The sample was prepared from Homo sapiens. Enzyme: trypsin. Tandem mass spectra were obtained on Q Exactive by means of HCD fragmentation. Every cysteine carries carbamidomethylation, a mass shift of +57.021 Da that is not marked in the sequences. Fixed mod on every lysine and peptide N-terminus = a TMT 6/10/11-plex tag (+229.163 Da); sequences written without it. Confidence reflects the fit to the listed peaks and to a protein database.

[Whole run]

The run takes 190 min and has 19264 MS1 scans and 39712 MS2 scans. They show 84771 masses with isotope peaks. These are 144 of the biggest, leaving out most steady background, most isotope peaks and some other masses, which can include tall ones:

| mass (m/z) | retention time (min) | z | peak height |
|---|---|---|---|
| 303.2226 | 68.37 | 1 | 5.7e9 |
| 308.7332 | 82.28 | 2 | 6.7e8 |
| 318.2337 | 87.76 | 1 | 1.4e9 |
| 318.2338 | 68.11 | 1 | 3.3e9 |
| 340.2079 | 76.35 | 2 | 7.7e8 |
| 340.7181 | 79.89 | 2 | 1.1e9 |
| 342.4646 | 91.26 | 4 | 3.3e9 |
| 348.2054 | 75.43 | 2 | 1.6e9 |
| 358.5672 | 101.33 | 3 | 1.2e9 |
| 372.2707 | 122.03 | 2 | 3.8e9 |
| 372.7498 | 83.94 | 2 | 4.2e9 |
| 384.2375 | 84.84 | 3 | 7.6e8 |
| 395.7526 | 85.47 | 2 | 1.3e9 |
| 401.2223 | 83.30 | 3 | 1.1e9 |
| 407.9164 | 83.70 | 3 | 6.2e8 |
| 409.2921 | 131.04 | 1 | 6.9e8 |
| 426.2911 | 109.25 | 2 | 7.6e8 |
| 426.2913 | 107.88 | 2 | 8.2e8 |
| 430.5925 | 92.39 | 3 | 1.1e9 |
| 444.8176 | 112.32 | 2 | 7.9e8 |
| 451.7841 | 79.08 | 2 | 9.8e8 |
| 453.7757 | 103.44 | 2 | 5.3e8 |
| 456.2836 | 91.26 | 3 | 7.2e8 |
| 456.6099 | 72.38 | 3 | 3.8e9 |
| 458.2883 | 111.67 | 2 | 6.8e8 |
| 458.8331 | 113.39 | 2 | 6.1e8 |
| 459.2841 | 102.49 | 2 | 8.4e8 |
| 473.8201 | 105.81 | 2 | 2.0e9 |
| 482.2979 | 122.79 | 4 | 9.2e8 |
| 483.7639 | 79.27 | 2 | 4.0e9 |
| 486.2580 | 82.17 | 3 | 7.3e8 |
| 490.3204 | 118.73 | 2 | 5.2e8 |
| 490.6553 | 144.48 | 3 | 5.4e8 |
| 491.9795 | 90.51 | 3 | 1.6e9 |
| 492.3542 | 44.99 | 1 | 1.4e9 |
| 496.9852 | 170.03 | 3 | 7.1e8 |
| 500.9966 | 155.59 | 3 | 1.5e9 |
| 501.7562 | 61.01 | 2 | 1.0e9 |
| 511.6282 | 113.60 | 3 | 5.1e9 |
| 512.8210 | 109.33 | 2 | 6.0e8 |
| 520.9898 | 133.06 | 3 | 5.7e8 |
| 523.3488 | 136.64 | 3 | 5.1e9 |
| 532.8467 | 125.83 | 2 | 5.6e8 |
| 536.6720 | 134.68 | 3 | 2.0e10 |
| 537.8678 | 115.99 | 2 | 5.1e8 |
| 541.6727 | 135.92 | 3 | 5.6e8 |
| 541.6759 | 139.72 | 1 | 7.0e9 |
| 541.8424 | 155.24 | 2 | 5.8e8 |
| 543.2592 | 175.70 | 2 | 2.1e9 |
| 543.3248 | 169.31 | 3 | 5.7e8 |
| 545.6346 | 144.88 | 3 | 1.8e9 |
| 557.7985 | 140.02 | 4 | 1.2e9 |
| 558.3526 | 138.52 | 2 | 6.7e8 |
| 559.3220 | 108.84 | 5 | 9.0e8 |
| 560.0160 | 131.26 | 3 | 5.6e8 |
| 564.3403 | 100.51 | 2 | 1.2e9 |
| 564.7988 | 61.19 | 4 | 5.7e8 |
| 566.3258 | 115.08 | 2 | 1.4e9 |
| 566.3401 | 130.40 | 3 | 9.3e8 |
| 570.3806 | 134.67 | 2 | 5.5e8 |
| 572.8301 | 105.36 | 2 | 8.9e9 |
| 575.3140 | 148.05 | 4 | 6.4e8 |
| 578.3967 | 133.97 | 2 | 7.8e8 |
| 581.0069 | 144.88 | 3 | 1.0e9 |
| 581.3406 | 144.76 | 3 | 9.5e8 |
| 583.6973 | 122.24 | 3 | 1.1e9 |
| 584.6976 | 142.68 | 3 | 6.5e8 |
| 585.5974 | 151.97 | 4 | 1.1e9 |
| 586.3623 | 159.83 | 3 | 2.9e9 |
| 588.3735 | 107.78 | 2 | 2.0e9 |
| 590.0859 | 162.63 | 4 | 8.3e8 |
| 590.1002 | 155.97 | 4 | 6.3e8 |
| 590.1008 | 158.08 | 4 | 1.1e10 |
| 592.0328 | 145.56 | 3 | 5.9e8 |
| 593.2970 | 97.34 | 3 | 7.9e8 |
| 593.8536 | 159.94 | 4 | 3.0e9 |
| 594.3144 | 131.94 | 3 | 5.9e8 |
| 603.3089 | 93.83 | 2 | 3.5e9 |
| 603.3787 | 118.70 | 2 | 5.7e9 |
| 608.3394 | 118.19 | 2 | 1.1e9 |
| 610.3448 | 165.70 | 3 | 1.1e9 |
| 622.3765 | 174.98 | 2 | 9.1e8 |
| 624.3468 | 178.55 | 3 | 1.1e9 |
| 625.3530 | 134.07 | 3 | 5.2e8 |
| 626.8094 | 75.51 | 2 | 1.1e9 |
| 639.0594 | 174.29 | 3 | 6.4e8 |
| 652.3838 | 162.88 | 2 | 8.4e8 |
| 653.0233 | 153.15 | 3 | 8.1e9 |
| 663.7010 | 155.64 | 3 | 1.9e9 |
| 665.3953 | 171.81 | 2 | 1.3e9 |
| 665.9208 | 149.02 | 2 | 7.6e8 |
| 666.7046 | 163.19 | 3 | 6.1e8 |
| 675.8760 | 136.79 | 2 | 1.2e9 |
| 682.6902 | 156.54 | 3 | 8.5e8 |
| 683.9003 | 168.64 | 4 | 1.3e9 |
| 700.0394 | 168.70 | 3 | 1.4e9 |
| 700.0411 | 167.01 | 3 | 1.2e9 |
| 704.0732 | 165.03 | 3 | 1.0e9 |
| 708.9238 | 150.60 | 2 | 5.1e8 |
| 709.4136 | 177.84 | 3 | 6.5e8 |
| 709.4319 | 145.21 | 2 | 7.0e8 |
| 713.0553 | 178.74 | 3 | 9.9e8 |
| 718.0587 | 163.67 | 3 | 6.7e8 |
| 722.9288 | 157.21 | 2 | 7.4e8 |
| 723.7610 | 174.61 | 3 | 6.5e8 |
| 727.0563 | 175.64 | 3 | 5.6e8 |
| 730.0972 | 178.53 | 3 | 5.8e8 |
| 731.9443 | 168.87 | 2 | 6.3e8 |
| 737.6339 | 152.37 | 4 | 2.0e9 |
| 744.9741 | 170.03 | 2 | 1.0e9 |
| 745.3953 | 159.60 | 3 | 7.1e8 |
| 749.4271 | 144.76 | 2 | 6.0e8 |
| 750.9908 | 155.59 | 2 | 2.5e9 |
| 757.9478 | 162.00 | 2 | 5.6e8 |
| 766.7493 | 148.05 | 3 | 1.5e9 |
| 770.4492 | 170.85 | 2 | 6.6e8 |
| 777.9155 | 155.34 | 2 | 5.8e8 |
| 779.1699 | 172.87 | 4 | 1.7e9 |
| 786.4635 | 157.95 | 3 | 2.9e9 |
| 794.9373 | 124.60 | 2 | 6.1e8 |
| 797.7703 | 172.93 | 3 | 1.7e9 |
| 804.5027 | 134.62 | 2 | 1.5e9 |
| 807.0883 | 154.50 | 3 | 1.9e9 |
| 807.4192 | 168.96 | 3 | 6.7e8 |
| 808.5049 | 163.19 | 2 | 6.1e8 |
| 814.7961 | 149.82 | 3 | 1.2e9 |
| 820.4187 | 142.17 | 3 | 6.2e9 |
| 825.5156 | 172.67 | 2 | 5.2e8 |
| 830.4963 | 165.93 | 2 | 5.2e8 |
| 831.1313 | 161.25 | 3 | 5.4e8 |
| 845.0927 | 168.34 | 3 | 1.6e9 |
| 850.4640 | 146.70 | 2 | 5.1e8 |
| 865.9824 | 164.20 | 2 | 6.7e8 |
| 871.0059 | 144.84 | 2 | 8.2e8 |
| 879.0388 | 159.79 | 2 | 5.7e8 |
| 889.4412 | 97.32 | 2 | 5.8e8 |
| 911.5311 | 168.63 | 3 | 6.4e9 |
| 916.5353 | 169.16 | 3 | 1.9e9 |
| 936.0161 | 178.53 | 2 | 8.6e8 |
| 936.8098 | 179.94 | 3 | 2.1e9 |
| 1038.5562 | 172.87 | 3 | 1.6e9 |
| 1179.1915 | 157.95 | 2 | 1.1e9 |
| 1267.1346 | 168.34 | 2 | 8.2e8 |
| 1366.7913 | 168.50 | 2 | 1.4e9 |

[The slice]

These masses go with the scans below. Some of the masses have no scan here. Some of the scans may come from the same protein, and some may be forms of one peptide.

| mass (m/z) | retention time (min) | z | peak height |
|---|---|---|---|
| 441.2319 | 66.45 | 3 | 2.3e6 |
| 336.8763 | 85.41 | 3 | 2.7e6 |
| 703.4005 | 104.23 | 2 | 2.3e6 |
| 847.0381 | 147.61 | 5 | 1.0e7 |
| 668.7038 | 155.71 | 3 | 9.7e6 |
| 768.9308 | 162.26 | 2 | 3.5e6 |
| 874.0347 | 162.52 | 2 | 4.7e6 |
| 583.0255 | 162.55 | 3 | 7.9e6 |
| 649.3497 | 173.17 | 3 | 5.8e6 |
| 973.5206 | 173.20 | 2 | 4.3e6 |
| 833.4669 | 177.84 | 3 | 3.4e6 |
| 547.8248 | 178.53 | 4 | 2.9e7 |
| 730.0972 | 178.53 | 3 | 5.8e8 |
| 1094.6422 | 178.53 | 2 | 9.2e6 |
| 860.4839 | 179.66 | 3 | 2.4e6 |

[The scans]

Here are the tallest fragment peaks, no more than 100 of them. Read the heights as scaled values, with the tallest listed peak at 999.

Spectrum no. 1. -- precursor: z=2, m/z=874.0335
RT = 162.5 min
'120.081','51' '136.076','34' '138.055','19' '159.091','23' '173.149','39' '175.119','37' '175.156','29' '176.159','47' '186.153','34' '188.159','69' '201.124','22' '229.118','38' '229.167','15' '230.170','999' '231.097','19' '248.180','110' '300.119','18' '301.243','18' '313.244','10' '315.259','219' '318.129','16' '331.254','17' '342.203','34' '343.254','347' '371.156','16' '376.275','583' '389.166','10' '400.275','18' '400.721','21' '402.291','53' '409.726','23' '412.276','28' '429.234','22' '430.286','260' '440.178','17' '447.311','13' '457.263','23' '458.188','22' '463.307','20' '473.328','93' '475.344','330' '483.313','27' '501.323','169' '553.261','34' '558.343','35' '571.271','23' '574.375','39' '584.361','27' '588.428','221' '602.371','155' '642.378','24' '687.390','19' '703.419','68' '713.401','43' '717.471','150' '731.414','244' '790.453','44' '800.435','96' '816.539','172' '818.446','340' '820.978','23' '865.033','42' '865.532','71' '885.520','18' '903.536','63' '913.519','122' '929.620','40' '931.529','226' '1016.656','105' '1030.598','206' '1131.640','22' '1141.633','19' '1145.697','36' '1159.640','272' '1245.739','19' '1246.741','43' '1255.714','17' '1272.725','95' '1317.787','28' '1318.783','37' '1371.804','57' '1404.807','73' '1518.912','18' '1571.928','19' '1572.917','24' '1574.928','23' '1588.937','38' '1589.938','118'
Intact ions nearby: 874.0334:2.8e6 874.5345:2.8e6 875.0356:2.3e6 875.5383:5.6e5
Annotated peaks: 376.275 (y1), 475.344 (y2), 588.428 (y3), 717.471 (y4), 816.539 (y5), 929.620 (y6), 1016.656 (y7), 1145.697 (y8), 1246.741 (y9), 1317.787 (y10), 1404.807 (y11), 343.254 (b1), 430.286 (b2), 501.323 (b3), 602.371 (b4), 731.414 (b5), 818.446 (b6), 931.529 (b7), 1030.598 (b8), 1159.640 (b9), 1272.725 (b10), 1371.804 (b11), 412.276 (b2-H2O), 483.313 (b3-H2O), 584.361 (b4-H2O), 713.401 (b5-H2O), 800.435 (b6-H2O), 913.519 (b7-H2O), 1141.633 (b9-H2O), 315.259 (a1), 402.291 (a2), 473.328 (a3), 574.375 (a4), 703.419 (a5), 790.453 (a6), 903.536 (a7), 1131.640 (a9), 865.033 (prec-H2O++), 201.124 (int. SI), 229.118 (int. VE), 231.097 (int. TE), 300.119 (int. TES-H2O), 318.129 (int. TES), 342.203 (int. IVE), 389.166 (int. SATE), 429.234 (int. ESIV), 230.170 (whole tag), 865.532 (prec-H2O++ M+1), 1318.783 (y10 M+1)
Putative peptide: LSATESIVEIVK
Confidence in the match: very high, 99%
From: Eukaryotic translation initiation factor 4 gamma 3 (EIF4G3, O43432)

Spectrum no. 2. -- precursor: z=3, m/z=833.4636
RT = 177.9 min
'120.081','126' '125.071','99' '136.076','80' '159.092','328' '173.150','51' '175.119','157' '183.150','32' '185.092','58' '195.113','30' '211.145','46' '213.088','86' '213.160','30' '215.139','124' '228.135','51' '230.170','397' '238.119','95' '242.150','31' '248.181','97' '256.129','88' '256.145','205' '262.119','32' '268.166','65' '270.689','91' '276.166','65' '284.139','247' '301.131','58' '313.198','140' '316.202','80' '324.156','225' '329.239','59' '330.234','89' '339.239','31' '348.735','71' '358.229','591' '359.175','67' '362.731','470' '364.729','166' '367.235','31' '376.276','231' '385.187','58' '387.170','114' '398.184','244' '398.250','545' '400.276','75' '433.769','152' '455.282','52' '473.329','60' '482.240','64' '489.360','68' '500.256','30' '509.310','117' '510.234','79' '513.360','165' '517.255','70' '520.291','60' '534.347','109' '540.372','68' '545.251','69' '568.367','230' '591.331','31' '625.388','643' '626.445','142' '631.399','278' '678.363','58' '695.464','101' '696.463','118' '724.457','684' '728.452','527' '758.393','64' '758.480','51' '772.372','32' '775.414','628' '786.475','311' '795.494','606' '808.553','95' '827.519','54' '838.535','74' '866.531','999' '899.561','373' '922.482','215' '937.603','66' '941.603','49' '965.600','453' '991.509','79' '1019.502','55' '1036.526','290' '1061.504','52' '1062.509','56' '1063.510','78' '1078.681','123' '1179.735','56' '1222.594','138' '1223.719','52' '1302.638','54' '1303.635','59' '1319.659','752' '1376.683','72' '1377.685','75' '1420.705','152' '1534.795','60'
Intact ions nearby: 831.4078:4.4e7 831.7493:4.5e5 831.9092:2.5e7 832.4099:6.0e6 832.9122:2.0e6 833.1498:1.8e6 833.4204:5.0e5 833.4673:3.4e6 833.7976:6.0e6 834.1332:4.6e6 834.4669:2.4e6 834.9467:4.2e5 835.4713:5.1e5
Annotated peaks: 175.119 (y1), 276.166 (y2), 520.291 (y4), 591.331 (y5), 678.363 (y6), 775.414 (y7), 922.482 (y8), 1036.526 (y9), 1222.594 (y10), 1319.659 (y11), 1420.705 (y12), 358.229 (b1), 455.282 (b2), 568.367 (b3), 625.388 (b4), 724.457 (b5), 795.494 (b6), 866.531 (b7), 965.600 (b8), 1078.681 (b9), 1179.735 (b10), 758.393 (y7-NH3), 1019.502 (y9-NH3), 1302.638 (y11-NH3), 330.234 (a1), 540.372 (a3), 696.463 (a5), 838.535 (a7), 937.603 (a8), 183.150 (int. PI-CO), 185.092 (int. PS), 211.145 (int. PI), 213.160 (int. VI), 215.139 (int. IT), 228.135 (int. GVA), 238.119 (int. PSA-H2O), 242.150 (int. VAA), 256.129 (int. PSA), 256.145 (int. PW-CO), 262.119 (int. NF), 268.166 (int. PIG), 284.139 (int. PW), 301.131 (int. WN), 359.175 (int. NFP), 367.235 (int. PIGV), 385.187 (int. TPW), 387.170 (int. PSAM), 398.184 (int. PWN), 500.256 (int. PSAMI), 509.310 (int. PIGVAA), 545.251 (int. PWNF), 120.081 (immonium F), 159.092 (immonium W), 230.170 (whole tag), 1303.635 (y11-NH3 M+1)
Putative peptide: QPIGVAAVITPWNFPSAMITR
Confidence in the match: very high, 99%
From: Succinate-semialdehyde dehydrogenase, mitochondrial (ALDH5A1, P51649)
Probable second peptide in the scan: VALICLPPEWYVVPPGTK (3+), giving 376.276 (y1), 400.276 (b2), 513.360 (b3), 534.347 (y3), 626.445 (b4), 631.399 (y4), 728.452 (y5), 786.475 (b5), 827.519 (y6), 899.561 (b6)

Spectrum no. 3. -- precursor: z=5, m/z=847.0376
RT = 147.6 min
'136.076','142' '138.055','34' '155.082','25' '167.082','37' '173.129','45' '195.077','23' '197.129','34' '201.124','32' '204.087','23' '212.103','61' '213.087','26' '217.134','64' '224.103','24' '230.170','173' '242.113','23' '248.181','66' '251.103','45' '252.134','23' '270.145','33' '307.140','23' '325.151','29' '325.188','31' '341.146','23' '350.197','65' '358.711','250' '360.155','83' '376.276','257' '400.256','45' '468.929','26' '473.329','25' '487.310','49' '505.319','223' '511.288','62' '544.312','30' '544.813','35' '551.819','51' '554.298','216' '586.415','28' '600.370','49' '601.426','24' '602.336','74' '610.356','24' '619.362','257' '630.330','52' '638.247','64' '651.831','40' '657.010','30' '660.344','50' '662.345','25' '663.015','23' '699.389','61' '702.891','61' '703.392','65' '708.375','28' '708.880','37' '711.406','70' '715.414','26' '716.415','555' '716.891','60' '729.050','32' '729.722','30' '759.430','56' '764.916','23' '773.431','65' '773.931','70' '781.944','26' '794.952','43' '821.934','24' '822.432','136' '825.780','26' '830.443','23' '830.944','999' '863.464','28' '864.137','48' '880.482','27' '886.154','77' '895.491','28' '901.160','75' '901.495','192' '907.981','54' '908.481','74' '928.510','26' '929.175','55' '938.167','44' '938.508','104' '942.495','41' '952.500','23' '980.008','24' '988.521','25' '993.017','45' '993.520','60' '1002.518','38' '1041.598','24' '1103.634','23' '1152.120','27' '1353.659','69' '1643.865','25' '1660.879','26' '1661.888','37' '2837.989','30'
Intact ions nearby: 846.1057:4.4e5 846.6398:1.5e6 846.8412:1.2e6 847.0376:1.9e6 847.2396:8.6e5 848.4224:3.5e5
Annotated peaks: 376.276 (y1), 505.319 (y2), 619.362 (y3), 716.415 (y4), 358.711 (y4++), 1353.659 (y9), 660.344 (b9++), 716.891 (b10++), 773.431 (b11++), 1660.879 (b12), 830.944 (b12++), 554.298 (b12+++), 907.981 (b14++), 487.310 (y2-H2O), 602.336 (y3-NH3), 699.389 (y4-NH3), 350.197 (y4-NH3++), 651.831 (b9-NH3++), 708.375 (b10-NH3++), 764.916 (b11-NH3++), 1643.865 (b12-NH3), 821.934 (b12-H2O++), 822.432 (b12-NH3++), 942.495 (b15-H2O++), 993.017 (b16-H2O++), 155.082 (int. PG), 173.129 (int. TV-CO), 201.124 (int. TV), 212.103 (int. PN), 213.087 (int. DP), 224.103 (int. PGS-H2O), 242.113 (int. PGS), 341.146 (int. PNE), 360.155 (int. PFD), 638.247 (int. PFDYD), 136.076 (immonium Y), 230.170 (whole tag), 708.880 (b10-NH3++ M+1), 773.931 (b11++ M+1), 908.481 (b14++ M+1), 993.520 (b16-H2O++ M+1), 1661.888 (b12 M+1)
Putative peptide: RYCVRPNSGIIDPGSTVTVSVM[+15.9949]LQPFDYDPNEK isolated at M+2
Confidence in the match: moderate, 75%
Other candidates: RYCVRPNSGIIDP[+15.9949]GSTVTVSVMLQPFDYDPNEK isolated at M+2 (very low, 10%)
The peaks do not settle the modification site.
From: Vesicle-associated membrane protein-associated protein A (VAPA, Q9P0L0)

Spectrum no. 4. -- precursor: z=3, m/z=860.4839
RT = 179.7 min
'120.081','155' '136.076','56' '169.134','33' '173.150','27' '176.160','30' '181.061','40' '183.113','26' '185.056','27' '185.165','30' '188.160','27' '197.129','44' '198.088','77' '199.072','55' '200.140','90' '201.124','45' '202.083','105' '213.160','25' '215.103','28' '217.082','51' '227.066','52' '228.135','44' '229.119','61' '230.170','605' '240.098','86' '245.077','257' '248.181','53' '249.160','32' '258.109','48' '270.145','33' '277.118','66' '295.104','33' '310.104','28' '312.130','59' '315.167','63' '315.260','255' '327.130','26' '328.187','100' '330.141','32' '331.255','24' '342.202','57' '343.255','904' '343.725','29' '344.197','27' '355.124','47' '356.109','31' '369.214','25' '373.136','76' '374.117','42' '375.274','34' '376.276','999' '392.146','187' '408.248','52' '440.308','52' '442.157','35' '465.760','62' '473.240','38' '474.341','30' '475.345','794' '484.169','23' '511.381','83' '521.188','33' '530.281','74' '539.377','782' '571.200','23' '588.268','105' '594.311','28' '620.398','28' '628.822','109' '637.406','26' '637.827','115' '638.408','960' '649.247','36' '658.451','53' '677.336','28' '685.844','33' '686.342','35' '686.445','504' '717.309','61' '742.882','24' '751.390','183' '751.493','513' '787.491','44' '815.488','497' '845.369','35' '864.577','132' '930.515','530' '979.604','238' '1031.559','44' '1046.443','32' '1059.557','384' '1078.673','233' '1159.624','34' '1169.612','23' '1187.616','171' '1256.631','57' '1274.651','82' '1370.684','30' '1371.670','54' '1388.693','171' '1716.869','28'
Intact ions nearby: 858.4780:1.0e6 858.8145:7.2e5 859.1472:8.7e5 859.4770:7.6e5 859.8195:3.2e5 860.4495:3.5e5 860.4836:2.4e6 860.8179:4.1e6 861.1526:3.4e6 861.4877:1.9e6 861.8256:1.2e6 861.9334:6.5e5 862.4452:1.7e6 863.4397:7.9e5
Annotated peaks: 376.276 (y1), 475.345 (y2), 638.408 (y3), 751.493 (y4), 864.577 (y5), 979.604 (y6), 1078.673 (y7), 343.255 (b1), 440.308 (b2), 539.377 (b3), 686.445 (b4), 815.488 (b5), 930.515 (b6), 1059.557 (b7), 1187.616 (b8), 1274.651 (b9), 1388.693 (b10), 620.398 (y3-H2O), 1169.612 (b8-H2O), 1256.631 (b9-H2O), 1370.684 (b10-H2O), 1371.670 (b10-NH3), 315.260 (a1), 511.381 (a3), 658.451 (a4), 787.491 (a5), 1031.559 (a7), 1159.624 (a8), 169.134 (int. PV-CO), 185.165 (int. IV-CO), 197.129 (int. PV), 200.140 (int. NI-CO), 201.124 (int. DI-CO), 202.083 (int. SN), 213.160 (int. IV), 215.103 (int. VD), 217.082 (int. ED-CO), 227.066 (int. ED-H2O), 228.135 (int. NI), 229.119 (int. DI), 240.098 (int. EQ-H2O), 245.077 (int. ED), 258.109 (int. EQ), 277.118 (int. FE), 312.130 (int. QSN-H2O), 315.167 (int. SNI), 328.187 (int. IVD), 330.141 (int. QSN), 342.202 (int. DIL), 344.197 (int. PVF), 355.124 (int. DEQ-H2O), 356.109 (int. EDE-H2O), 373.136 (int. DEQ), 374.117 (int. EDE), 392.146 (int. FED), 473.240 (int. PVFE), 521.188 (int. FEDE), 588.268 (int. PVFED), 717.309 (int. PVFEDE), 120.081 (immonium F), 136.076 (immonium Y), 230.170 (whole tag)
Putative peptide: IPVFEDEQSNIVDILYVK
Confidence in the match: very high, 99%
From: Metal transporter CNNM4 (CNNM4, Q6P4Q7)

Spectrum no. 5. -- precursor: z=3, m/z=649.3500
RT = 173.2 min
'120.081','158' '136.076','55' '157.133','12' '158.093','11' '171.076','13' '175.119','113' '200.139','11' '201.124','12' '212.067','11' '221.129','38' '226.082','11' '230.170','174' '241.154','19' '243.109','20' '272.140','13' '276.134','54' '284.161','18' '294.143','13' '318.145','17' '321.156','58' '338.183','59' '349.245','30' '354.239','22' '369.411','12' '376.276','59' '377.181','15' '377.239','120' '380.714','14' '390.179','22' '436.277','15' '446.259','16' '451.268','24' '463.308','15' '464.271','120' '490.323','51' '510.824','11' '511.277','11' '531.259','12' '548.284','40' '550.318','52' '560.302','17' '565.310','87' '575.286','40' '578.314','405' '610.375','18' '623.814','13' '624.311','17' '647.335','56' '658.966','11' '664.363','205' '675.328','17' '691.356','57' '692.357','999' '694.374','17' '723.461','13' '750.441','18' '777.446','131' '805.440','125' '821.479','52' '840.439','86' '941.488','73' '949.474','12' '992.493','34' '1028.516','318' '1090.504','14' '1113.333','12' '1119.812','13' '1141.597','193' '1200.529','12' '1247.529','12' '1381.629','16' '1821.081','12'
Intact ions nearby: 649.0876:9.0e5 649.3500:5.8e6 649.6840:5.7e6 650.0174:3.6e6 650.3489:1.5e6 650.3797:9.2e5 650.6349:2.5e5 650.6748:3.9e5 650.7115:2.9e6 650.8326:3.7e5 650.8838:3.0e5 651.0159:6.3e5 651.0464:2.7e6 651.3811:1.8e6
Annotated peaks: 175.119 (y1), 338.183 (y2), 451.268 (y3), 565.310 (y4), 840.439 (y6), 941.488 (y7), 1028.516 (y8), 1141.597 (y9), 377.239 (b1), 464.271 (b2), 578.314 (b3), 692.357 (b4), 805.440 (b5), 158.093 (y1-NH3), 321.156 (y2-NH3), 548.284 (y4-NH3), 446.259 (b2-H2O), 560.302 (b3-H2O), 675.328 (b4-NH3), 349.245 (a1), 436.277 (a2), 550.318 (a3), 664.363 (a4), 777.446 (a5), 201.124 (int. IS), 243.109 (int. QN), 276.134 (int. FQ), 377.181 (int. TFQ), 390.179 (int. FQN), 120.081 (immonium F), 136.076 (immonium Y), 230.170 (whole tag)
Putative peptide: FSNNIISTFQNLYR
Confidence in the match: very high, 99%
From: SR-related and CTD-associated factor 8 (SCAF8, Q9UPN6)

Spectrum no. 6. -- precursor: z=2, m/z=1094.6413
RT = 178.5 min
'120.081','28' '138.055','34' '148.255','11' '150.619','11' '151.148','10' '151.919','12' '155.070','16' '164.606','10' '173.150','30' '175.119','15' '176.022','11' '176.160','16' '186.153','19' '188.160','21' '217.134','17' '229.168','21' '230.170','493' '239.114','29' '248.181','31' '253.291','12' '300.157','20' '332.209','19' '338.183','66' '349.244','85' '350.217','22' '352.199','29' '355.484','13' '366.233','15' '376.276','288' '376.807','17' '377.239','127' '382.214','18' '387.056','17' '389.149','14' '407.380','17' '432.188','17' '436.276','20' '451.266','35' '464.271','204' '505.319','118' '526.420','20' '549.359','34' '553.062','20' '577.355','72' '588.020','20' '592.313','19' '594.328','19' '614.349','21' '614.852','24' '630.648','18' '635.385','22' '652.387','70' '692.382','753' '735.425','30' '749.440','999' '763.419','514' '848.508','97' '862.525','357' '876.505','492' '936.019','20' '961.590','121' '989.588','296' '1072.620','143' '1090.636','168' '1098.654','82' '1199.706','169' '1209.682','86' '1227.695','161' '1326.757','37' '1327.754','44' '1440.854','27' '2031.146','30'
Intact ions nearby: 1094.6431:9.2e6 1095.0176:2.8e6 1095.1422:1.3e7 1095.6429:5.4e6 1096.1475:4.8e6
Annotated peaks: 376.276 (y1), 505.319 (y2), 652.387 (y3), 749.440 (y4), 862.525 (y5), 961.590 (y6), 1098.654 (y7), 1199.706 (y8), 377.239 (b1), 464.271 (b2), 577.355 (b3), 692.382 (b4), 763.419 (b5), 876.505 (b6), 989.588 (b7), 1090.636 (b8), 1227.695 (b9), 614.349 (b9++), 1326.757 (b10), 1072.620 (b8-H2O), 1209.682 (b9-H2O), 349.244 (a1), 436.276 (a2), 549.359 (a3), 735.425 (a5), 848.508 (a6), 239.114 (int. TH), 300.157 (int. LDA), 338.183 (int. THV), 350.217 (int. HVL), 352.199 (int. ITH), 451.266 (int. ITHV), 120.081 (immonium F), 230.170 (whole tag), 614.852 (b9++ M+1), 1327.754 (b10 M+1)
Putative peptide: FSLDALITHVLPFEK
Confidence in the match: very high, 99%
From: All-trans-retinol dehydrogenase [NAD(+)] ADH1B (ADH1B, P00325) (or a close relative)

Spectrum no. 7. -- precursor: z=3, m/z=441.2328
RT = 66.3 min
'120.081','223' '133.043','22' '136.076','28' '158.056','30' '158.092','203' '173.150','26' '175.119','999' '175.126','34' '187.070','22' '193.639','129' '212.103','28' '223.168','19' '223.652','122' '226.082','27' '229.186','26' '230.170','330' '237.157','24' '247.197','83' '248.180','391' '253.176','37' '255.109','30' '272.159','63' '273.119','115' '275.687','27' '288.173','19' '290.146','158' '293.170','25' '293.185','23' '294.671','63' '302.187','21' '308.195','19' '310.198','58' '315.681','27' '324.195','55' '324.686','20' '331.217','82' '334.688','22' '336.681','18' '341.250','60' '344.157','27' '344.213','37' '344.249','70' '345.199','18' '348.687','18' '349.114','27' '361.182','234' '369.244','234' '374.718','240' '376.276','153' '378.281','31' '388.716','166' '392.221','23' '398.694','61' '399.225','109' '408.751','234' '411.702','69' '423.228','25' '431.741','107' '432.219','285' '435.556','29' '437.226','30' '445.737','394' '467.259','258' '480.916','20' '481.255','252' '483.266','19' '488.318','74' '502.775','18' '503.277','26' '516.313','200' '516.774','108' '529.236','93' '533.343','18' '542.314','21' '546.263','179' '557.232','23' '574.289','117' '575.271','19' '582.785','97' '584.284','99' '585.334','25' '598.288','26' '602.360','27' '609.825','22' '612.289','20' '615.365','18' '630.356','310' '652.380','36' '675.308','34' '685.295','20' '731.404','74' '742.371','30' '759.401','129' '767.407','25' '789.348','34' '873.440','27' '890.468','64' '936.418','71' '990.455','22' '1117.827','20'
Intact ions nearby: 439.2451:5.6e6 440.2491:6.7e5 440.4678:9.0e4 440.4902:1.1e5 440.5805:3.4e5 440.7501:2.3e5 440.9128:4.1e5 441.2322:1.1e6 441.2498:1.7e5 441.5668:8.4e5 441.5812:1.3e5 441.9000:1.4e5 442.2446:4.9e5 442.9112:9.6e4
Annotated peaks: 175.119 (y1), 290.146 (y2), 361.182 (y3), 432.219 (y4), 546.263 (y5), 675.308 (y6), 789.348 (y7), 936.418 (y8), 193.639 (b1++), 533.343 (b2), 324.195 (b3++), 388.716 (b4++), 890.468 (b5), 445.737 (b5++), 481.255 (b6++), 516.774 (b7++), 574.289 (b8++), 158.092 (y1-NH3), 273.119 (y2-NH3), 344.157 (y3-NH3), 529.236 (y5-NH3), 516.313 (b2-NH3), 630.356 (b3-NH3), 315.681 (b3-NH3++), 759.401 (b4-NH3), 873.440 (b5-NH3), 437.226 (b5-NH3++), 435.556 (prec-NH3+++), 187.070 (int. AD), 120.081 (immonium F), 230.170 (whole tag)
Putative peptide: RFNENAADR
Confidence in the match: very high, 99%
From: Zinc finger C2HC domain-containing protein 1A (ZC2HC1A, Q96GY0)

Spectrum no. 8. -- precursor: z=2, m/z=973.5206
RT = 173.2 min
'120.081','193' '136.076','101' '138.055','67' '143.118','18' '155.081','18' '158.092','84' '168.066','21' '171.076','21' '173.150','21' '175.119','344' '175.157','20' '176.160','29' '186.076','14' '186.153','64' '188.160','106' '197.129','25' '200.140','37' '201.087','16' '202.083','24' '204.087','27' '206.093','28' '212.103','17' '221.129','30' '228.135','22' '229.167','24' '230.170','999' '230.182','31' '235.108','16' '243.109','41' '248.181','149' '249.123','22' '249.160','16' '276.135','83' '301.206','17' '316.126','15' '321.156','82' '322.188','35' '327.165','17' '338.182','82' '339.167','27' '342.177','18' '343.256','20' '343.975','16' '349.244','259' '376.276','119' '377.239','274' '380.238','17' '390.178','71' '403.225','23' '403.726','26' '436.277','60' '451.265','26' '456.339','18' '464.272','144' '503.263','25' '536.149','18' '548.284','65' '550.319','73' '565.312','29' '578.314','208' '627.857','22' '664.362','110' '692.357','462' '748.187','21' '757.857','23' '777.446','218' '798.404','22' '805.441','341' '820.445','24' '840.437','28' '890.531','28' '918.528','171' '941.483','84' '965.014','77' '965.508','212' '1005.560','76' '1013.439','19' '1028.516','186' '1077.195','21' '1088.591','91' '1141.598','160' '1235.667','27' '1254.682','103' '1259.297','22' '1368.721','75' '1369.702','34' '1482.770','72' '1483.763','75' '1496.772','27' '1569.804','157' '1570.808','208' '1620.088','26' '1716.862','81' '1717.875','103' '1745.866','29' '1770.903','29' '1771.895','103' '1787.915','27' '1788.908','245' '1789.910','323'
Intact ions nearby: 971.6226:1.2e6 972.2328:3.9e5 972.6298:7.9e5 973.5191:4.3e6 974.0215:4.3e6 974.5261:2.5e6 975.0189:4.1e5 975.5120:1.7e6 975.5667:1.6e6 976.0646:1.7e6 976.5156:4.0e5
The same neutral mass as scan 5, in a different charge state and at about the same time. The peaks in common include that scan's y1, y2, y3, y4, y6, y7, y8 and y9.
Annotated peaks: 175.119 (y1), 338.182 (y2), 451.265 (y3), 565.312 (y4), 840.437 (y6), 941.483 (y7), 1028.516 (y8), 1141.598 (y9), 1254.682 (y10), 1368.721 (y11), 1482.770 (y12), 1569.804 (y13), 377.239 (b1), 464.272 (b2), 578.314 (b3), 692.357 (b4), 805.441 (b5), 918.528 (b6), 1005.560 (b7), 158.092 (y1-NH3), 321.156 (y2-NH3), 548.284 (y4-NH3), 1088.591 (b8-H2O), 1235.667 (b9-H2O), 349.244 (a1), 436.277 (a2), 550.319 (a3), 664.362 (a4), 777.446 (a5), 890.531 (a6), 965.014 (prec-NH3++), 200.140 (int. NI-CO), 202.083 (int. SN), 221.129 (int. TF-CO), 228.135 (int. NI), 243.109 (int. QN), 249.123 (int. TF), 276.135 (int. FQ), 316.126 (int. SNN), 342.177 (int. NNI), 390.178 (int. FQN), 503.263 (int. FQNL), 120.081 (immonium F), 136.076 (immonium Y), 230.170 (whole tag), 1483.763 (y12 M+1), 1570.808 (y13 M+1)
Putative peptide: FSNNIISTFQNLYR
Confidence in the match: very high, 99%
From: SR-related and CTD-associated factor 8 (SCAF8, Q9UPN6)

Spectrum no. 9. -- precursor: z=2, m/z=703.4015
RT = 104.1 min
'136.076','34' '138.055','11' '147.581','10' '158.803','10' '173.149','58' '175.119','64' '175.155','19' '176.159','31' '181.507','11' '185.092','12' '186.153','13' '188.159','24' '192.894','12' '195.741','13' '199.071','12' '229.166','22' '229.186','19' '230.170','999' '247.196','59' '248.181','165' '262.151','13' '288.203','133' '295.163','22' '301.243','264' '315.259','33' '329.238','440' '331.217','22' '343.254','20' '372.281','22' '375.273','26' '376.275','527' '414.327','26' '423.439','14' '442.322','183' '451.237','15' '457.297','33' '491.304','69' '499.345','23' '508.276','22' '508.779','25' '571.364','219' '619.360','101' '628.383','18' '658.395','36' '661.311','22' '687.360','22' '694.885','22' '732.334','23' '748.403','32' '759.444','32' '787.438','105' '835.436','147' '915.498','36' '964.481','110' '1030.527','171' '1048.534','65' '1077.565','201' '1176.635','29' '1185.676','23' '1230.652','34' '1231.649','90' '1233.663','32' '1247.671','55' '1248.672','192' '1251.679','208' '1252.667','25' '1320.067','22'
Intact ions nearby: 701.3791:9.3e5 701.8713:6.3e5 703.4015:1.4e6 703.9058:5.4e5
Annotated peaks: 376.275 (y1), 491.304 (y2), 619.360 (y3), 748.403 (y4), 835.436 (y5), 964.481 (y6), 1077.565 (y7), 329.238 (b1), 442.322 (b2), 571.364 (b3), 658.395 (b4), 787.438 (b5), 915.498 (b6), 1030.527 (b7), 301.243 (a1), 414.327 (a2), 759.444 (a5), 694.885 (prec-NH3++), 230.170 (whole tag)
Putative peptide: VLESEQDK
Confidence in the match: very high, 99%
From: Eukaryotic translation initiation factor 4 gamma 3 (EIF4G3, O43432)

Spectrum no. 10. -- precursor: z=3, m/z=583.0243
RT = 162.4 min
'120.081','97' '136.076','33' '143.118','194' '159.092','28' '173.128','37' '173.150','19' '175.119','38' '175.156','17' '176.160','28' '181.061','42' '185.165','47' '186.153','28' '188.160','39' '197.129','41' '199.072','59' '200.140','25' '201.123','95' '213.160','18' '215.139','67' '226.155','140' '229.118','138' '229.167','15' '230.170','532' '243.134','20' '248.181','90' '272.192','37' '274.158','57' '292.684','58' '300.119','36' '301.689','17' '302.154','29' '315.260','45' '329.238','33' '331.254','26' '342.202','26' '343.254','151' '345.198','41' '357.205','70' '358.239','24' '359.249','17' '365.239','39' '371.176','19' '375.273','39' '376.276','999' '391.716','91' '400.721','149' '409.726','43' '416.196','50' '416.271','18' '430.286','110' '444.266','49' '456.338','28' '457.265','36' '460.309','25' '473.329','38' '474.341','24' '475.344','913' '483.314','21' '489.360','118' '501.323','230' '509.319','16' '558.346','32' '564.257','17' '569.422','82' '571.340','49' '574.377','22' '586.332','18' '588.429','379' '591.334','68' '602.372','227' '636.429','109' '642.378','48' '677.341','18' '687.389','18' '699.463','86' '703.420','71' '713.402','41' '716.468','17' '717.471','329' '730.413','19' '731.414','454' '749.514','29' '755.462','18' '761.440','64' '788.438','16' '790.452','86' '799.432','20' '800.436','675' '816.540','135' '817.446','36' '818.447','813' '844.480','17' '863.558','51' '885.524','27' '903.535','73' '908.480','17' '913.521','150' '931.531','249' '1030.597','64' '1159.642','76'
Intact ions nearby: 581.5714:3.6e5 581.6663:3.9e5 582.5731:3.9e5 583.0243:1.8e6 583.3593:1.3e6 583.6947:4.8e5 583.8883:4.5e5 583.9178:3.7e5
The same neutral mass as scan 1, in a different charge state and at about the same time. The peaks in common include scan 1's b7, b8, b9, y1, y2, y3, y4 and y5.
Annotated peaks: 376.276 (y1), 475.344 (y2), 588.429 (y3), 717.471 (y4), 816.540 (y5), 343.254 (b1), 430.286 (b2), 501.323 (b3), 602.372 (b4), 731.414 (b5), 818.447 (b6), 931.531 (b7), 1030.597 (b8), 1159.642 (b9), 359.249 (y1-NH3), 699.463 (y4-H2O), 483.314 (b3-H2O), 713.402 (b5-H2O), 800.436 (b6-H2O), 913.521 (b7-H2O), 315.260 (a1), 473.329 (a3), 574.377 (a4), 703.420 (a5), 790.452 (a6), 903.535 (a7), 173.128 (int. SI-CO), 185.165 (int. IV-CO), 201.123 (int. SI), 213.160 (int. IV), 215.139 (int. EI-CO), 229.118 (int. VE), 243.134 (int. EI), 342.202 (int. IVE), 230.170 (whole tag)
Putative peptide: LSATESIVEIVK
Confidence in the match: very high, 99%
From: Eukaryotic translation initiation factor 4 gamma 3 (EIF4G3, O43432)

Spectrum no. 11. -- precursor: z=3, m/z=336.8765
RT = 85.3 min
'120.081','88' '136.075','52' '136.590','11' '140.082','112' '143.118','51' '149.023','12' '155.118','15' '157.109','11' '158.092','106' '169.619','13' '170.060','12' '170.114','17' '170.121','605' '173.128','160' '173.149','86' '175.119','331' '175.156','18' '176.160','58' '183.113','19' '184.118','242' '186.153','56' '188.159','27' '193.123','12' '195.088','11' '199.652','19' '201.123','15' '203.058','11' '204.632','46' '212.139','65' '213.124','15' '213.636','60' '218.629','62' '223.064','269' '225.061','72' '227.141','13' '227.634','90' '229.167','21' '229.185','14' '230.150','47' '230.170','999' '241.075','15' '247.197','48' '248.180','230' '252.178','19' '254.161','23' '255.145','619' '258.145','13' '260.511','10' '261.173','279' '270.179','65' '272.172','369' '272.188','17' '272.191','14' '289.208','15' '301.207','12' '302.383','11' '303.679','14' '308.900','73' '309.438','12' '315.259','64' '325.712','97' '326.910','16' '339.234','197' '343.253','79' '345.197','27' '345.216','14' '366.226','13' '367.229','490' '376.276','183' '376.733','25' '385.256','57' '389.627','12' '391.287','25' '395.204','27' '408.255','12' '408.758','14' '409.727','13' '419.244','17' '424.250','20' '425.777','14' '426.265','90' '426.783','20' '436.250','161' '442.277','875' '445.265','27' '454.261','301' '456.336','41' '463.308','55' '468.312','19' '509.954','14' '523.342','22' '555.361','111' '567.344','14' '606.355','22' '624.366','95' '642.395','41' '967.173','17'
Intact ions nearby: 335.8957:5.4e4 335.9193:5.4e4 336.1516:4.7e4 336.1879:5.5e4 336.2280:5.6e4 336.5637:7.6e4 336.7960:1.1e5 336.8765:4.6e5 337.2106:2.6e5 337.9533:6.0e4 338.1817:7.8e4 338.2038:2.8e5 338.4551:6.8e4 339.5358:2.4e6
Annotated peaks: 175.119 (y1), 272.172 (y2), 136.590 (y2++), 385.256 (y3), 442.277 (y4), 555.361 (y5), 642.395 (y6), 367.229 (b1), 184.118 (b1++), 454.261 (b2), 227.634 (b2++), 567.344 (b3), 624.366 (b4), 157.109 (y1-H2O), 158.092 (y1-NH3), 254.161 (y2-H2O), 255.145 (y2-NH3), 436.250 (b2-H2O), 218.629 (b2-H2O++), 606.355 (b4-H2O), 303.679 (b4-H2O++), 339.234 (a1), 426.265 (a2), 173.128 (int. SL-CO), 183.113 (int. SL-H2O), 201.123 (int. SL), 258.145 (int. SLG), 230.170 (whole tag)
Putative peptide: HSLGLPR
Confidence in the match: very high, 99%
From: Death domain-associated protein 6 (DAXX, Q9UER7)

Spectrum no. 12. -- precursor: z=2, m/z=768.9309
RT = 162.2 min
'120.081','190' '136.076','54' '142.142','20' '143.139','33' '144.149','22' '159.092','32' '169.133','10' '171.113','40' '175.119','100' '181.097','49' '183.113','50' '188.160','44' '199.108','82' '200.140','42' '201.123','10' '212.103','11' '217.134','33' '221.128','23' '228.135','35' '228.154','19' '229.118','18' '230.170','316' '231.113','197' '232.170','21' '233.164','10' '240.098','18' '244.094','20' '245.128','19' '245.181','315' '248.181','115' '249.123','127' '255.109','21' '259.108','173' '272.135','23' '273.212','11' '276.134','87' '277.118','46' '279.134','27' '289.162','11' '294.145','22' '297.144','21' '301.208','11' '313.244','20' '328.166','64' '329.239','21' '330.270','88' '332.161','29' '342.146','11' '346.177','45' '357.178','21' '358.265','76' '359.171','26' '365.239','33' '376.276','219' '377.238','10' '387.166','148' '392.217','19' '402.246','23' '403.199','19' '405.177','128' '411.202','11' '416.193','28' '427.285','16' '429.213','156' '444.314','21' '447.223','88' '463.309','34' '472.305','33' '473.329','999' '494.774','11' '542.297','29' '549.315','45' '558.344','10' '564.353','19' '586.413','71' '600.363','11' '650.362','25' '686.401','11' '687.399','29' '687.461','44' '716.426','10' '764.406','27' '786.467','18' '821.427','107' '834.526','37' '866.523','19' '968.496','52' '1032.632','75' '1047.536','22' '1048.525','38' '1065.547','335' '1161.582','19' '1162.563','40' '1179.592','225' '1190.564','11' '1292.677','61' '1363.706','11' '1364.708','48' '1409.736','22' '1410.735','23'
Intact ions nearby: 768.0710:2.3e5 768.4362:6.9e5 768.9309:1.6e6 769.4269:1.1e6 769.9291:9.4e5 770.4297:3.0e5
Annotated peaks: none
Putative peptide: none found

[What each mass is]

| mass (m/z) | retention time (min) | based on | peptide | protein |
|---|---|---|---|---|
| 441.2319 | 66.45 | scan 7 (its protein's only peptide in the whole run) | RFNENAADR | ZC2HC1A (rests on one peptide) |
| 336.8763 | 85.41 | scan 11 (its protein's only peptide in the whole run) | HSLGLPR | DAXX (rests on one peptide) |
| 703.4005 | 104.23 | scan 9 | VLESEQDK | EIF4G3 |
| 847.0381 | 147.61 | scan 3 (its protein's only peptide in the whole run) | RYCVRPNSGIIDPGSTVTVSVM[+15.9949]LQPFDYDPNEK isolated at M+2 (site uncertain) | VAPA (rests on one peptide) |
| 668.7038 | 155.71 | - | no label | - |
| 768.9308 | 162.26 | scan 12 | no label | - |
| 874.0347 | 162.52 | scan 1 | LSATESIVEIVK | EIF4G3 |
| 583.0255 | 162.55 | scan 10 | LSATESIVEIVK | EIF4G3 |
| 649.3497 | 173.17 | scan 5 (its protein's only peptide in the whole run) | FSNNIISTFQNLYR | SCAF8 (rests on one peptide) |
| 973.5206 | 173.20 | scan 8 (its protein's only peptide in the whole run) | FSNNIISTFQNLYR | SCAF8 (rests on one peptide) |
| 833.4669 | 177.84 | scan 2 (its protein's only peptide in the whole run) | QPIGVAAVITPWNFPSAMITR | ALDH5A1 (rests on one peptide) |
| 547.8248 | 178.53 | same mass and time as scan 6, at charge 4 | FSLDALITHVLPFEK | ADH1B (or a close relative) |
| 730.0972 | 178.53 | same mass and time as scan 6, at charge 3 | FSLDALITHVLPFEK | ADH1B (or a close relative) |
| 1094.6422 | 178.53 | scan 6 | FSLDALITHVLPFEK | ADH1B (or a close relative) |
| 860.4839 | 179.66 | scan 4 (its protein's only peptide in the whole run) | IPVFEDEQSNIVDILYVK | CNNM4 (rests on one peptide) |

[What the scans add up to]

- Scans 1, 9 and 10: 2 peptides of Eukaryotic translation initiation factor 4 gamma 3 (EIF4G3, O43432). These scans cover residues 366-377 and 540-547 of its 1585 residues.